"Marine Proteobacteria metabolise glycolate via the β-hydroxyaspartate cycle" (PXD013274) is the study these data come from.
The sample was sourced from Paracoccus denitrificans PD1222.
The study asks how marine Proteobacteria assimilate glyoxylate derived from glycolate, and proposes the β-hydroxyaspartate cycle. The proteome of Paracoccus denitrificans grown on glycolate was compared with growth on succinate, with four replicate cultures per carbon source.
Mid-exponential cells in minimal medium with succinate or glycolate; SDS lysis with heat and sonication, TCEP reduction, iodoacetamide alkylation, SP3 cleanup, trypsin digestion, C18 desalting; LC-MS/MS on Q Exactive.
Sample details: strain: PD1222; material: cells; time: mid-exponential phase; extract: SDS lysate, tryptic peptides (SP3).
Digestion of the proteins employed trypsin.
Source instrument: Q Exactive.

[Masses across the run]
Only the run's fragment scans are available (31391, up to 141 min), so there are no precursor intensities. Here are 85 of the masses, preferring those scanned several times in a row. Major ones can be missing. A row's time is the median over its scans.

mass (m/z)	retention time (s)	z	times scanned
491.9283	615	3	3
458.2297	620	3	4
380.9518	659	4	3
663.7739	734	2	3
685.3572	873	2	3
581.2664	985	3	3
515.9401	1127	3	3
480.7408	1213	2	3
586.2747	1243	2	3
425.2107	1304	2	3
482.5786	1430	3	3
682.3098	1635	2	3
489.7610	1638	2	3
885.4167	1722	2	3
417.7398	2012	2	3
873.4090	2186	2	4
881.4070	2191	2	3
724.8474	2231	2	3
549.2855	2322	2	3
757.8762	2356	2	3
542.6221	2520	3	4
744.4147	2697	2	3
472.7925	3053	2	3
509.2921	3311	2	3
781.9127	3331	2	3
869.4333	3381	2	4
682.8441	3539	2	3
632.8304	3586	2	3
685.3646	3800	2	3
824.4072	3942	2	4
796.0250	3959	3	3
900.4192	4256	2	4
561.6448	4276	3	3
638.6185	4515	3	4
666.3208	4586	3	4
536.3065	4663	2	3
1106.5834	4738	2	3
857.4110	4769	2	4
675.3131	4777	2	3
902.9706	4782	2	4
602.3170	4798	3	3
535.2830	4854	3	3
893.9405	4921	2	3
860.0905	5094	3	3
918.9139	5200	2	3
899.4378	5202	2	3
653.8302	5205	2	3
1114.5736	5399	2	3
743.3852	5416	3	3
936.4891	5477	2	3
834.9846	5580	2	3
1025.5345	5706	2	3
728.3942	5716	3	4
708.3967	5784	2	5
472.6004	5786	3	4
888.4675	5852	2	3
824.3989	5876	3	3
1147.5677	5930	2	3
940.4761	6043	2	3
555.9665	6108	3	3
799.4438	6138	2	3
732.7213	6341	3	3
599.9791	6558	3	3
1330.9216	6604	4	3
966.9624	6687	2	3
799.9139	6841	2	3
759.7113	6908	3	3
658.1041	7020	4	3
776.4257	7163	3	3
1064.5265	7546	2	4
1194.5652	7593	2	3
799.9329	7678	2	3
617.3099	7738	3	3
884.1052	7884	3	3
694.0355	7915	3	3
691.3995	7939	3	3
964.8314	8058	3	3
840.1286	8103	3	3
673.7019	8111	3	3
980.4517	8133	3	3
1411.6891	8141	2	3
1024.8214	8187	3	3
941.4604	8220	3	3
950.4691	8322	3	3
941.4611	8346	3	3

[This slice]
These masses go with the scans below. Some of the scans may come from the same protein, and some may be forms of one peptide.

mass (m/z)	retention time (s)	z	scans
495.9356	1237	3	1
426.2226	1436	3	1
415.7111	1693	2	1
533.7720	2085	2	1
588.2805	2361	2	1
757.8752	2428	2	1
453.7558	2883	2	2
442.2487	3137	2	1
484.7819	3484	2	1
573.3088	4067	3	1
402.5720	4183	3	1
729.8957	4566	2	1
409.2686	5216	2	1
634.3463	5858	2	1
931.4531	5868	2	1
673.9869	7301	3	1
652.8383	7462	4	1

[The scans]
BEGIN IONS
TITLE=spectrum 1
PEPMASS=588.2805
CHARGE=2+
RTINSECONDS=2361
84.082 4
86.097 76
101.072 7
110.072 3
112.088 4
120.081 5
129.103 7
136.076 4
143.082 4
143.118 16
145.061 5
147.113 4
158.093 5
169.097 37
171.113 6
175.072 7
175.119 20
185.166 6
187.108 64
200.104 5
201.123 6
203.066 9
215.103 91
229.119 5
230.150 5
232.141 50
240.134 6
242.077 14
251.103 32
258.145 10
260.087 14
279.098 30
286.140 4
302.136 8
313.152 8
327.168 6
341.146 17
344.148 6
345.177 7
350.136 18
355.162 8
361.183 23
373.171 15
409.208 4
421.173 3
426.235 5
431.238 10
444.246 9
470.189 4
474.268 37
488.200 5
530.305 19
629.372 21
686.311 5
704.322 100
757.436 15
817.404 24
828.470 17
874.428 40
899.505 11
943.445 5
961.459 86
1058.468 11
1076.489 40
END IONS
Proposed sequence: VDSGLDDLEGR
Posterior probability: 99%
Protein: Glutathione S-transferase, N-terminal domain (Pden_3535, A1B7W1)
Peak assignments:
y6 704.322
b2 215.103
y9 961.459
immonium L/I 86.097
a2 187.108
y2 232.141
y8 874.428
y10 1076.489
y4 474.268
y7 817.404
y3 361.183
y1 175.119
b4-H2O 341.146
GL-CO internal 143.118
DSGL internal 373.171
DSG-H2O internal 242.077
DSG internal 260.087
y10-H2O 1058.468
SGL internal 258.145
DS internal 203.066
b3 302.136
DS-CO internal 175.072
LD-CO internal 201.123
SGL-H2O internal 240.134
GL internal 171.113
y6-NH3²⁺ 344.148
SG internal 145.061
LD internal 229.119
y1-NH3 158.093
y9-H2O 943.445
y6-H2O 686.311
y7²⁺ 409.208
GLD internal 286.140
immonium R-NH3 112.088

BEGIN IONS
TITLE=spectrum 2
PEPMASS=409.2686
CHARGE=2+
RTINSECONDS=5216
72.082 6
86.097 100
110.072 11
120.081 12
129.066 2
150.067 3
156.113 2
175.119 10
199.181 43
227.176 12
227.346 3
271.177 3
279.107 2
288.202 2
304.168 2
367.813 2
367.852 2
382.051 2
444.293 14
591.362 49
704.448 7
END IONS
Proposed sequence: LLFGVLR
Posterior probability: 30%
Could also be: IIFGVIR, probability 30%; LIFGVLR, probability 30%
Mass alone cannot separate the I and L versions.
Protein: DUF1127 domain-containing protein (Pden_0305, A1AYS5)
Peak assignments (top candidate):
immonium L/I 86.097
y5 591.362
a2 199.181
y4 444.293
immonium F 120.081
b2 227.176
y1 175.119
y6 704.448
immonium V 72.082
y2-NH3 271.177
FGV internal 304.168
y2 288.202

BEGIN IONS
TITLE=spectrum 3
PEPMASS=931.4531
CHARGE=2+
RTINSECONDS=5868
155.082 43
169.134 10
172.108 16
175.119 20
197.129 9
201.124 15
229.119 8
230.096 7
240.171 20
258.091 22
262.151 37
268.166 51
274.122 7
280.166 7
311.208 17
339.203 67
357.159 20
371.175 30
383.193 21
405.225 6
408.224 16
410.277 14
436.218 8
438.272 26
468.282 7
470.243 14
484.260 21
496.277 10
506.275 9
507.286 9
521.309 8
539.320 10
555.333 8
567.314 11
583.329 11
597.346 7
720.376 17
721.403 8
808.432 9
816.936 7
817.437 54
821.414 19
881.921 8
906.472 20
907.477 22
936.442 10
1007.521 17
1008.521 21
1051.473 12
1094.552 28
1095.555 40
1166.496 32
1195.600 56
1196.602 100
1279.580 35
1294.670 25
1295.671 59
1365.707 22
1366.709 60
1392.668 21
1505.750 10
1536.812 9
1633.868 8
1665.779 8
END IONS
Proposed sequence: VPC(+57.02)LLLDDDTPVFDSR
Posterior probability: 99%
Protein: Glutathione S-transferase, N-terminal domain (Pden_3535, A1B7W1)
Peak assignments:
y2 262.151
y11 1279.580
y10 1166.496
PC(+57.02)L internal 371.175
PC(+57.02)LL internal 484.260
y12 1392.668
b3 357.159
y1 175.119
y7 821.414
b4 470.243
y9 1051.473
b5 583.329
y8 936.442
a2 169.134
y13 1505.750
b2 197.129
a5 555.333
y15²⁺ 881.921
y14 1665.779
PC(+57.02)LLL internal 597.346
Likely co-fragmented peptide: DLPGLAVTSTGETLTMVR (2+, m/z 930.99): b2 229.119, b4 383.193, y3 405.225, b5 496.277, y4 506.275, b6 567.314, y8 906.472, y9 1007.521, y10 1094.552, y11 1195.600, y12 1294.670, y13 1365.707

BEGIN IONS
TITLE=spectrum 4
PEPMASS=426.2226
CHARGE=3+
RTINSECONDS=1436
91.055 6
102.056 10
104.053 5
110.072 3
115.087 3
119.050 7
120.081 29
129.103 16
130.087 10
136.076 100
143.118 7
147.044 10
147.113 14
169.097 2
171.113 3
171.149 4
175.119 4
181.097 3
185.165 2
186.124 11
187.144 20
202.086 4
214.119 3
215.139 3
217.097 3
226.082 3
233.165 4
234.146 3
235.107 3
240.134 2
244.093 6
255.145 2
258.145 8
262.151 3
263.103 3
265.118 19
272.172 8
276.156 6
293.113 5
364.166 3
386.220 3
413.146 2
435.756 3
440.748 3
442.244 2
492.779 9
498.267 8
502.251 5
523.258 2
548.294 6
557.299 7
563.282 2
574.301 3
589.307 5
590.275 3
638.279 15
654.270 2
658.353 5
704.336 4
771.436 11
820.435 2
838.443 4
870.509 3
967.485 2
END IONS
Proposed sequence: YENVLRPEEK
Posterior probability: 99%
Protein: Glutathione S-transferase, N-terminal domain (Pden_3535, A1B7W1)
Peak assignments:
immonium Y 136.076
a2 265.118
y1-H2O 129.103
y1 147.113
y6 771.436
NV-CO internal 186.124
immonium E 102.056
y1-NH3 130.087
y8²⁺ 492.779
y2-H2O 258.145
y9²⁺ 557.299
y2 276.156
EN internal 244.093
y9-H2O²⁺ 548.294
y4 502.251
b2 293.113
y5 658.353
NV internal 214.119
EN-H2O internal 226.082
y7 870.509
y7²⁺ 435.756
y6²⁺ 386.220

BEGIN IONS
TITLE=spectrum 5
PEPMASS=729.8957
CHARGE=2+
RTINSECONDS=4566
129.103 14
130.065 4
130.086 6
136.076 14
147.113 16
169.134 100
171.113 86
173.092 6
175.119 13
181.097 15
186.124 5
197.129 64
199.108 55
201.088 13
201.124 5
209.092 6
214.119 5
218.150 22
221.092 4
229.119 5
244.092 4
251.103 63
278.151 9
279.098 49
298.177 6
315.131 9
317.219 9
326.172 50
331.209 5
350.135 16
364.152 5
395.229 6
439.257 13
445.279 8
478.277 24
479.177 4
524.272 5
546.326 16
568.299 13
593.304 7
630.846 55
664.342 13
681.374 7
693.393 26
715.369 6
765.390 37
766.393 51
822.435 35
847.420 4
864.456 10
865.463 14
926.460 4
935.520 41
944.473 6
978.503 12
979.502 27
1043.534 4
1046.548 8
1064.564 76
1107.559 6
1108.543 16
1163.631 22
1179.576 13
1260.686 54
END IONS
Proposed sequence: PTPVELEFTQVAK
Posterior probability: 90%
Peak assignments:
PV-CO internal 169.134
a2 171.113
y9 1064.564
PV internal 197.129
b2 199.108
y11²⁺ 630.846
y11 1260.686
b7 766.393
PVE internal 326.172
y8 935.520
y7 822.435
y6 693.393
y10 1163.631
y2 218.150
y5 546.326
y1 147.113
b2-H2O 181.097
y1-H2O 129.103
PVEL internal 439.257
PVELE internal 568.299
b3-H2O 278.151
y3 317.219
y4 445.279
y9-H2O 1046.548
y12²⁺ 681.374
TPV internal 298.177
PVELEF internal 715.369
b4 395.229
y1-NH3 130.086
y2-NH3 201.124
VE internal 229.119
b5 524.272
Likely co-fragmented peptide: DYAENVTADFGVR (2+, m/z 728.84): y1 175.119, b2 279.098, y3 331.209, b3 350.135, y4 478.277, b4 479.177, y5 593.304, y6 664.342, y7 765.390, y8 864.456, y9 978.503

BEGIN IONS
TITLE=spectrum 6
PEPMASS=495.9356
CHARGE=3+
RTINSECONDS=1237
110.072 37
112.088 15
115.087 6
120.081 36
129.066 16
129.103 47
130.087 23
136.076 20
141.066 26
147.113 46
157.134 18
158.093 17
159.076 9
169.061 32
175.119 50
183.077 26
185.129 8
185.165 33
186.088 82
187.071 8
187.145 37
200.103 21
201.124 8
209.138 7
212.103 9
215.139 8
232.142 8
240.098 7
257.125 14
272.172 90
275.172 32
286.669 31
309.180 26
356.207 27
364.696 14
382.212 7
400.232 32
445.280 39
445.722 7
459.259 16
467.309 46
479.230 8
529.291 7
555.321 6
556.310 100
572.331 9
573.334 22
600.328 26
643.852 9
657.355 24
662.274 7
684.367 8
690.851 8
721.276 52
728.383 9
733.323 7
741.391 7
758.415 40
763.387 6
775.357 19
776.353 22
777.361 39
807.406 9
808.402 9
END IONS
Proposed sequence: AQRPFQGQQGLGAK
Posterior probability: 90%
Peak assignments:
y6-NH3 556.310
y1-H2O 129.103
y1 147.113
y8 758.415
y5 445.280
immonium F 120.081
y3 275.172
b3 356.207
b5 600.328
b2-NH3 183.077
y1-NH3 130.087
y6 573.334
b2 200.103
immonium R-NH3 112.088
b6²⁺ 364.696
y12²⁺ 643.852
b6 728.383
a5 572.331
y2-NH3 201.124
y7-NH3 684.367
QRPF internal 529.291
y8-NH3 741.391

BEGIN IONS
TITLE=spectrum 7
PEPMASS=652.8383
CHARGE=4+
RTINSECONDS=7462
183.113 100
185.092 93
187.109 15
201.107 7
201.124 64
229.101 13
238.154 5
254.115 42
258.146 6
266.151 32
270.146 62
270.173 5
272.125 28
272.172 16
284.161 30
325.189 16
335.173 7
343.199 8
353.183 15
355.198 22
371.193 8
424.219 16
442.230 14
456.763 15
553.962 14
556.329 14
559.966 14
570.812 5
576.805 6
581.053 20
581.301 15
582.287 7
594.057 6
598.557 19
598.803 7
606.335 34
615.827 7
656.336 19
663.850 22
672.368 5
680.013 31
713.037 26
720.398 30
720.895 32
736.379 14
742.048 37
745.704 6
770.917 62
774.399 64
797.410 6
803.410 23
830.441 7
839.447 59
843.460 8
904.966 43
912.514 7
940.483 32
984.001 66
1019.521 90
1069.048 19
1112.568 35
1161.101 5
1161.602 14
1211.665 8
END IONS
Proposed sequence: VTSPSVASAMHTLDAVEGWLAGRPR
Posterior probability: 99%
Protein: Periplasmic binding protein (Pden_3010, A1B6E9)
Peak assignments:
b2-H2O 183.113
SP internal 185.092
y19²⁺ 1019.521
y18²⁺ 984.001
y22³⁺ 774.399
b2 201.124
y14²⁺ 770.917
b3-H2O 270.146
y15²⁺ 839.447
y16²⁺ 904.966
SPS-H2O internal 254.115
y21³⁺ 742.048
y21²⁺ 1112.568
y11²⁺ 606.335
y13²⁺ M+1 720.895
y17²⁺ 940.483
PSV-H2O internal 266.151
y19³⁺ 680.013
PSV internal 284.161
y13²⁺ 720.398
SPS internal 272.125
y20³⁺ 713.037
y23³⁺ 803.410
y12²⁺ 663.850
PSVA internal 355.198
y22⁴⁺ 581.053
y18³⁺ 656.336
y20²⁺ 1069.048
y2 272.172
y8²⁺ 456.763
y22⁴⁺ M+1 581.301
SV internal 187.109
y5 556.329
y15³⁺ 559.966
PSVAS internal 442.230
y11 1211.665
SPSV internal 371.193
y8 912.514
y15-H2O²⁺ 830.441
SVA internal 258.146
y10²⁺ 570.812
y22²⁺ 1161.101

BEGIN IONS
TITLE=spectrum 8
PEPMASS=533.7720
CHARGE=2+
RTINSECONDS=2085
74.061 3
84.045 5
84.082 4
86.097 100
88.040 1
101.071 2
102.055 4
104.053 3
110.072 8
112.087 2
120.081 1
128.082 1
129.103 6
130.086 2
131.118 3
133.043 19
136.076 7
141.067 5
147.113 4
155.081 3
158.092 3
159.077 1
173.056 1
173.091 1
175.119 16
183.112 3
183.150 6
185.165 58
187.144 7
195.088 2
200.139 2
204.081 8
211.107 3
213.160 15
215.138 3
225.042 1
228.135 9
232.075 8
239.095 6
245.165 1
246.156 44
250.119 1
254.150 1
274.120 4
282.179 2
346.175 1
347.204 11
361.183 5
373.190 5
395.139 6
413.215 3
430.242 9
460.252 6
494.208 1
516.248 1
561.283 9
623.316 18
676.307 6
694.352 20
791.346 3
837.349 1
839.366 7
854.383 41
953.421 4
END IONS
Proposed sequence: VIC(+57.02)AYVDAR
Posterior probability: 99%
Protein: Glutathione S-transferase, N-terminal domain (Pden_3535, A1B7W1)
Peak assignments:
immonium L/I 86.097
a2 185.165
y2 246.156
y7 854.383
y6 694.352
immonium C(cam) 133.043
y5 623.316
y1 175.119
b2 213.160
C(+57.02)A-CO internal 204.081
C(+57.02)A internal 232.075
immonium Y 136.076
C(+57.02)AY internal 395.139
y4 460.252
b3 373.190
y3 361.183
IC(+57.02) internal 274.120
y1-NH3 158.092
immonium R-NH3 112.087
y7-NH3 837.349
C(+57.02)AYV internal 494.208
immonium D 88.040

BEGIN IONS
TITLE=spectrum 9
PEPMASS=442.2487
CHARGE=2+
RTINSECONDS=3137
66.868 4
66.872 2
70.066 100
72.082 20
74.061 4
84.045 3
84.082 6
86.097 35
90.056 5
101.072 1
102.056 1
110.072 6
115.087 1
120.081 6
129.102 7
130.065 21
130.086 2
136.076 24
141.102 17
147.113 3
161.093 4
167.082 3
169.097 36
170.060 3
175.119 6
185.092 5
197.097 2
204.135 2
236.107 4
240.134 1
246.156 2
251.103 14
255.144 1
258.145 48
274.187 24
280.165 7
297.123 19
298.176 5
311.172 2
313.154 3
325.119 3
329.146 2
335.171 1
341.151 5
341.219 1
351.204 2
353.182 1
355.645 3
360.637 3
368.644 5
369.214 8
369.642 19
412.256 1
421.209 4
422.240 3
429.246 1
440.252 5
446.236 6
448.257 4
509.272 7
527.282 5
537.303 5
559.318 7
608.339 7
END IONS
Proposed sequence: PSLAASVPAA
Posterior probability: 99%
Protein: Glutathione S-transferase, N-terminal domain (Pden_3535, A1B7W1)
Peak assignments:
immonium P 70.066
y3 258.145
PA internal 169.097
immonium L/I 86.097
immonium V 72.082
PA-CO internal 141.102
b4 369.214
b3-H2O 280.165
b7-H2O 608.339
b6-H2O 509.272
b5 440.252
b6 527.282
b3 298.176
y1 90.056
b2 185.092
y2 161.093
b2-H2O 167.082
b5-H2O 422.240
b4-H2O 351.204
a5 412.256
y3-H2O 240.134
a4 341.219

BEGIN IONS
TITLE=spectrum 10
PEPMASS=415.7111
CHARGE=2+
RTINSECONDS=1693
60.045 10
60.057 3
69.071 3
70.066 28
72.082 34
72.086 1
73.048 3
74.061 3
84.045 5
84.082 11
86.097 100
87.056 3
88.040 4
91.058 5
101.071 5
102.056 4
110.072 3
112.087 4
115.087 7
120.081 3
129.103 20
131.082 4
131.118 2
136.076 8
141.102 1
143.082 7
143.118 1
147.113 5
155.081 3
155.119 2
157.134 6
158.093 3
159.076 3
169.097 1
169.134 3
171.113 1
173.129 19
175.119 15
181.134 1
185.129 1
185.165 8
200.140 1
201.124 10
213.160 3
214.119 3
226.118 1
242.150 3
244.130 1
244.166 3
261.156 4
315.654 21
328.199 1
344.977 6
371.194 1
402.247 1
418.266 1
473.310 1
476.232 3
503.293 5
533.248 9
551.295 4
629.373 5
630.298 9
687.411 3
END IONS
Proposed sequence: LSPGWDR
Posterior probability: 95%
Protein: Periplasmic binding protein (Pden_3010, A1B6E9)
Peak assignments:
immonium L/I 86.097
immonium P 70.066
y5²⁺ 315.654
a2 173.129
y1 175.119
immonium S 60.045
b2 201.124
y4 533.248
y5 630.298
immonium R-NH3 112.087
immonium D 88.040
PG internal 155.081
y1-NH3 158.093
Likely co-fragmented peptide: AAALTLNR (2+, m/z 415.25): b2 143.082, b3 214.119, y3 402.247, y4 503.293, y6 687.411

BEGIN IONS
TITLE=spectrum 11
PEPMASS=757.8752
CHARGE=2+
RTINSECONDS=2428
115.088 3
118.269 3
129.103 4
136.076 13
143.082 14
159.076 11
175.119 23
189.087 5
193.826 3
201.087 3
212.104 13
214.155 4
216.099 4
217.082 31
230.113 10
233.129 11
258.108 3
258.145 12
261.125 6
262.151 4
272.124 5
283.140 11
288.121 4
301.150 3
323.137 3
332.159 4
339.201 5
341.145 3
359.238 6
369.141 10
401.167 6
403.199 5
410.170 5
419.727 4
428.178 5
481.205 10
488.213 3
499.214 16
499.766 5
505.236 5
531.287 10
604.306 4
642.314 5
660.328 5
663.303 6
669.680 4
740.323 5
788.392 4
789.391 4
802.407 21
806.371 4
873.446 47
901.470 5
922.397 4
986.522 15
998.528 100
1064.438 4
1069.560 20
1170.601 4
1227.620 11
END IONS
Proposed sequence: SEAGTAPLQEGDALR
Posterior probability: 99%
Protein: DUF1127 domain-containing protein (Pden_0305, A1AYS5)
Peak assignments:
y9 998.528
b2 217.082
y1 175.119
y10 1069.560
b6-H2O 499.214
AGT-H2O internal 212.104
GT internal 159.076
y12 1227.620
AGT internal 230.113
y5 531.287
y3 359.238
y9²⁺ 499.766
a2 189.087
PLQ internal 339.201
y8 901.470
b5-H2O 428.178
y6 660.328
y6-H2O 642.314
y7 788.392
y7 M+1 789.391
b3 288.121
y11 1170.601
QE internal 258.108
AGTA internal 301.150
EA internal 201.087
Likely co-fragmented peptide: AAEEQIAGAEAEAVR (2+, m/z 757.88): b2 143.082, b3 272.124, b4 401.167, y8 802.407, y9 873.446, y10 986.522

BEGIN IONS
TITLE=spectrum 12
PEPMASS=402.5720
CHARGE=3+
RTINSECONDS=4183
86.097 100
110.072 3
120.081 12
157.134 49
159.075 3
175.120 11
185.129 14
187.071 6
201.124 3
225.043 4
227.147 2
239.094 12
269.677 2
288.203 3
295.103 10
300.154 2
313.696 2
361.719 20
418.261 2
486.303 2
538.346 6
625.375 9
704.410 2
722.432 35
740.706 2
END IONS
Proposed sequence: ALADLPSHLLR
Posterior probability: 99%
Protein: DUF1127 domain-containing protein (Pden_0305, A1AYS5)
Peak assignments:
immonium L/I 86.097
a2 157.134
y6 722.432
y6²⁺ 361.719
b2 185.129
y1 175.120
y5 625.375
y4 538.346
AD internal 187.071
immonium H 110.072
AD-CO internal 159.075
y2 288.203
y7²⁺ 418.261
y4²⁺ 269.677
LAD internal 300.154

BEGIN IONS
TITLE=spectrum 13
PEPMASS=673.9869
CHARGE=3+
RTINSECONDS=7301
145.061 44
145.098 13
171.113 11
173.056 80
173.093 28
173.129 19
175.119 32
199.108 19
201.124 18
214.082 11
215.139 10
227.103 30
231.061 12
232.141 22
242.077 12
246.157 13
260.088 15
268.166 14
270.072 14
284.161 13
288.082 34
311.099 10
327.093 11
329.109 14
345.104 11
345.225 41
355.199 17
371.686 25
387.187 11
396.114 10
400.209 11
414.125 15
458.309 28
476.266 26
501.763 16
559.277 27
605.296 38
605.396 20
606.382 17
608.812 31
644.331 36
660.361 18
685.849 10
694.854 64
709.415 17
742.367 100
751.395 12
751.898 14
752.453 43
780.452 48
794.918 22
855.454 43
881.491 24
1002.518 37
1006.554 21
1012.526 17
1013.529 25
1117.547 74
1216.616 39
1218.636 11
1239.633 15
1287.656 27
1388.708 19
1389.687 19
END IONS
Proposed sequence: GDDGSSLTAVDFLHEMLGR
Posterior probability: 99%
Protein: Periplasmic binding protein (Pden_3010, A1B6E9)
Peak assignments:
y6 742.367
b2 173.056
y9 1117.547
y12²⁺ 694.854
a2 145.061
y7 855.454
y3 345.225
y10 1216.616
y8 1002.518
y11²⁺ 644.331
b3 288.082
y1 175.119
y10²⁺ 608.812
TA internal 173.093
y9²⁺ 559.277
y11 1287.656
y4 476.266
y6²⁺ 371.686
y2 232.141
y14²⁺ 794.918
y12 1388.708
SL-CO internal 173.129
SL internal 201.124
y8²⁺ 501.763
b5-H2O 414.125
a3 260.088
b3-H2O 270.072
y13²⁺ M+1 751.898
TA-CO internal 145.098
DD internal 231.061
y13²⁺ 751.395
AV internal 171.113
TAVD internal 387.187
b4 345.104
b4-H2O 327.093
y12-H2O²⁺ 685.849
LT internal 215.139
Likely co-fragmented peptide: GWRPIVAPEMEFFLVAR (3+, m/z 673.36): y2 246.157, b3 400.209, y4 458.309, b6 709.415, b7 780.452, y7 881.491, b9 1006.554, y8 1012.526

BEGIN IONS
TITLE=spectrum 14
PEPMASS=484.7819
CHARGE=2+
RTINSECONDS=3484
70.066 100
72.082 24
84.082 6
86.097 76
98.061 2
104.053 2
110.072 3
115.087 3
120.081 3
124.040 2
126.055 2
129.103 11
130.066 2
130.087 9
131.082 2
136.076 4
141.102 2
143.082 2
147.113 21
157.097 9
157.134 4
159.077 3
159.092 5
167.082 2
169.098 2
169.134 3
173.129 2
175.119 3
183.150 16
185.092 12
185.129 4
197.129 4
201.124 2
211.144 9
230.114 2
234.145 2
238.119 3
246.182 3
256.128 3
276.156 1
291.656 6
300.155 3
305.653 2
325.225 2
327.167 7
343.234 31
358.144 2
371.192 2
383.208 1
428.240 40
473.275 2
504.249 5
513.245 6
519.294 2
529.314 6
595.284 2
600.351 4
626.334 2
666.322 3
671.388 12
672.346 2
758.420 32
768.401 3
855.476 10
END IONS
Proposed sequence: LPSAAWPVK
Posterior probability: 99%
Protein: Glutathione S-transferase, N-terminal domain (Pden_3535, A1B7W1)
Peak assignments:
immonium P 70.066
immonium L/I 86.097
y8²⁺ 428.240
y7 758.420
y3 343.234
immonium V 72.082
y1 147.113
a2 183.150
y6 671.388
PS internal 185.092
y1-H2O 129.103
y8 855.476
y1-NH3 130.087
b2 211.144
PS-CO internal 157.097
PSAA internal 327.167
immonium K-NH3 84.082
PSAAW internal 513.245
y4 529.314
immonium W 159.092
y5 600.351
PV internal 197.129
PSA internal 256.128
PSA-H2O internal 238.119
PV-CO internal 169.134
SA internal 159.077
y2 246.182
AA-CO internal 115.087
PS-H2O internal 167.082
b6 626.334
AA internal 143.082
SA-CO internal 131.082
SAA internal 230.114
y3-H2O 325.225
WPV internal 383.208

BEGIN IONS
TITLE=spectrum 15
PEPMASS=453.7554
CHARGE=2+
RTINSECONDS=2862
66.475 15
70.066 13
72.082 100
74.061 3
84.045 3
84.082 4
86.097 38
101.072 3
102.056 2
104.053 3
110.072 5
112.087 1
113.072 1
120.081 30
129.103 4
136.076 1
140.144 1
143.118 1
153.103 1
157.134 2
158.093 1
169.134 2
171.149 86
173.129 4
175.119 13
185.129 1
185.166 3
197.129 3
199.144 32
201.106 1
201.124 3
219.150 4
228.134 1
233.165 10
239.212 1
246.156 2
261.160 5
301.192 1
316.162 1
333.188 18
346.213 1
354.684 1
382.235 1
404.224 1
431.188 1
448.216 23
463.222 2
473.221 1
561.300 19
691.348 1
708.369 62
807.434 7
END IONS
Proposed sequence: VVFLDSAR
Posterior probability: 99%
Protein: Periplasmic binding protein (Pden_3010, A1B6E9)
Peak assignments:
immonium V 72.082
a2 171.149
y6 708.369
immonium L/I 86.097
b2 199.144
immonium F 120.081
y4 448.216
y5 561.300
y3 333.188
y1 175.119
FL-CO internal 233.165
y7 807.434
FL internal 261.160
y2 246.156
FLDS internal 463.222
y3-NH3 316.162
y1-NH3 158.093
y6-NH3 691.348
b3 346.213
immonium R-NH3 112.087
y6²⁺ 354.684
y7²⁺ 404.224
y4-NH3 431.188

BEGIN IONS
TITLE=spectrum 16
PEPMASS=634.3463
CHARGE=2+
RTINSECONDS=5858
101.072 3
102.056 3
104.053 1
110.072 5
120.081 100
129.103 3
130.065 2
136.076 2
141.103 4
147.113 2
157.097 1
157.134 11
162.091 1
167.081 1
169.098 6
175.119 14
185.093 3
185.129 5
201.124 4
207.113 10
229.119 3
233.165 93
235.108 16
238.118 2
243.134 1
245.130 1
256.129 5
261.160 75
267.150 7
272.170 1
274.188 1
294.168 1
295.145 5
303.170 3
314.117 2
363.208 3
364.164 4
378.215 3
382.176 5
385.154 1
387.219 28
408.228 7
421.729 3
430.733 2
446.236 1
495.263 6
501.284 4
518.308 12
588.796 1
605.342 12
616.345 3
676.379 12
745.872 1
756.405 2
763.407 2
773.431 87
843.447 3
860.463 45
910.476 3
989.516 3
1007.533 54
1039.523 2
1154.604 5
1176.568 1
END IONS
Proposed sequence: LFFSPASPFVR
Posterior probability: 99%
Protein: Glutathione S-transferase, N-terminal domain (Pden_3535, A1B7W1)
Peak assignments:
immonium F 120.081
a2 233.165
y7 773.431
b2 261.160
y9 1007.533
y8 860.463
y7²⁺ 387.219
FS internal 235.108
y1 175.119
y4 518.308
y5 605.342
y6 676.379
FS-CO internal 207.113
b3 408.228
FF-CO internal 267.150
b4 495.263
PA internal 169.098
y10 1154.604
FF internal 295.145
SPA internal 256.129
FFS internal 382.176
PA-CO internal 141.103
y4-NH3 501.284
FFS-H2O internal 364.164
y8-H2O²⁺ 421.729
y9-H2O 989.516
y7-H2O²⁺ 378.215
SP internal 185.093
SPA-H2O internal 238.118
y8²⁺ 430.733
y7-NH3 756.405
SP-H2O internal 167.081
y2 274.188
SP-CO internal 157.097
y5-H2O²⁺ 294.168
PF internal 245.130

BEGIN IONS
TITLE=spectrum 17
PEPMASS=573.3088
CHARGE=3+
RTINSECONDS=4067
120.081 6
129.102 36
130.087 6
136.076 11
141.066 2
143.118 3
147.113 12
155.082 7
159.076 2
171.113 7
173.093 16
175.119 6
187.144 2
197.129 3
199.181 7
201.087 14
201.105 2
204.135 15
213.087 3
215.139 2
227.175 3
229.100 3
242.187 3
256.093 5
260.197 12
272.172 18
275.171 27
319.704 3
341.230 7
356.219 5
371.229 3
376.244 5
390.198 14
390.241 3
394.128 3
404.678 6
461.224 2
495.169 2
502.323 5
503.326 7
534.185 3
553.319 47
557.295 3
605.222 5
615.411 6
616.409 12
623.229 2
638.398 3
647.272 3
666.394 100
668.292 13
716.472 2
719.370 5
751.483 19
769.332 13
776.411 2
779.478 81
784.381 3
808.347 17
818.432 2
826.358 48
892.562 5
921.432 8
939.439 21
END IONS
Proposed sequence: ALRPDLIIGTDYDAGK
Posterior probability: 99%
Protein: Periplasmic binding protein (Pden_3010, A1B6E9)
Peak assignments:
b6 666.394
b7 779.478
y8 826.358
y1-H2O 129.102
y3 275.171
y9 939.439
a7 751.483
y8-H2O 808.347
y2 204.135
y4 390.198
y6 668.292
y7 769.332
y1 147.113
immonium Y 136.076
y9-H2O 921.432
LI-CO internal 199.181
IG internal 171.113
b3 341.230
y1-NH3 130.087
y8-H2O²⁺ 404.678
b8 892.562
b7²⁺ 390.241
LI internal 227.175
PD internal 213.087
IG-CO internal 143.118
a6 638.398
GT-H2O internal 141.066
GT internal 159.076
TDYD internal 495.169
y9-H2O²⁺ 461.224

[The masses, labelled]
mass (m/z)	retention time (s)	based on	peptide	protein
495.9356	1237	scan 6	AQRPFQGQQGLGAK	-
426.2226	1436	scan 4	YENVLRPEEK	Glutathione S-transferase, N-terminal domain (A1B7W1)
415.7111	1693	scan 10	LSPGWDR	Periplasmic binding protein (A1B6E9)
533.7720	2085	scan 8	VIC(+57.02)AYVDAR	Glutathione S-transferase, N-terminal domain (A1B7W1)
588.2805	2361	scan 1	VDSGLDDLEGR	Glutathione S-transferase, N-terminal domain (A1B7W1)
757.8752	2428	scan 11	SEAGTAPLQEGDALR	DUF1127 domain-containing protein (A1AYS5)
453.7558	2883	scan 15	VVFLDSAR	Periplasmic binding protein (A1B6E9)
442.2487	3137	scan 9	PSLAASVPAA	Glutathione S-transferase, N-terminal domain (A1B7W1)
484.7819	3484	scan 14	LPSAAWPVK	Glutathione S-transferase, N-terminal domain (A1B7W1)
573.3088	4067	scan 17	ALRPDLIIGTDYDAGK	Periplasmic binding protein (A1B6E9)
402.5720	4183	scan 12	ALADLPSHLLR	DUF1127 domain-containing protein (A1AYS5)
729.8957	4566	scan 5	PTPVELEFTQVAK	-
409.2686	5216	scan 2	LLFGVLR (I or L uncertain)	DUF1127 domain-containing protein (A1AYS5)
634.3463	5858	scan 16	LFFSPASPFVR	Glutathione S-transferase, N-terminal domain (A1B7W1)
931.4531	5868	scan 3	VPC(+57.02)LLLDDDTPVFDSR	Glutathione S-transferase, N-terminal domain (A1B7W1)
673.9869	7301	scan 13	GDDGSSLTAVDFLHEMLGR	Periplasmic binding protein (A1B6E9)
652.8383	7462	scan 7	VTSPSVASAMHTLDAVEGWLAGRPR	Periplasmic binding protein (A1B6E9)

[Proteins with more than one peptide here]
- Scans 1, 3, 4, 8, 9, 14 and 16: 7 peptides of Glutathione S-transferase, N-terminal domain (Pden_3535, A1B7W1). These scans cover residues 5-15, 31-39, 53-77, 113-122, 135-145 and 195-204 of its 204 residues.
- Scans 2, 11 and 12: 3 peptides of DUF1127 domain-containing protein (Pden_0305, A1AYS5). These scans cover residues 28-34, 58-68 and 77-91 of its 95 residues.
- Scans 7, 10, 13, 15 and 17: 5 peptides of Periplasmic binding protein (Pden_3010, A1B6E9). These scans cover residues 66-84, 107-122, 277-283 and 293-325 of its 325 residues.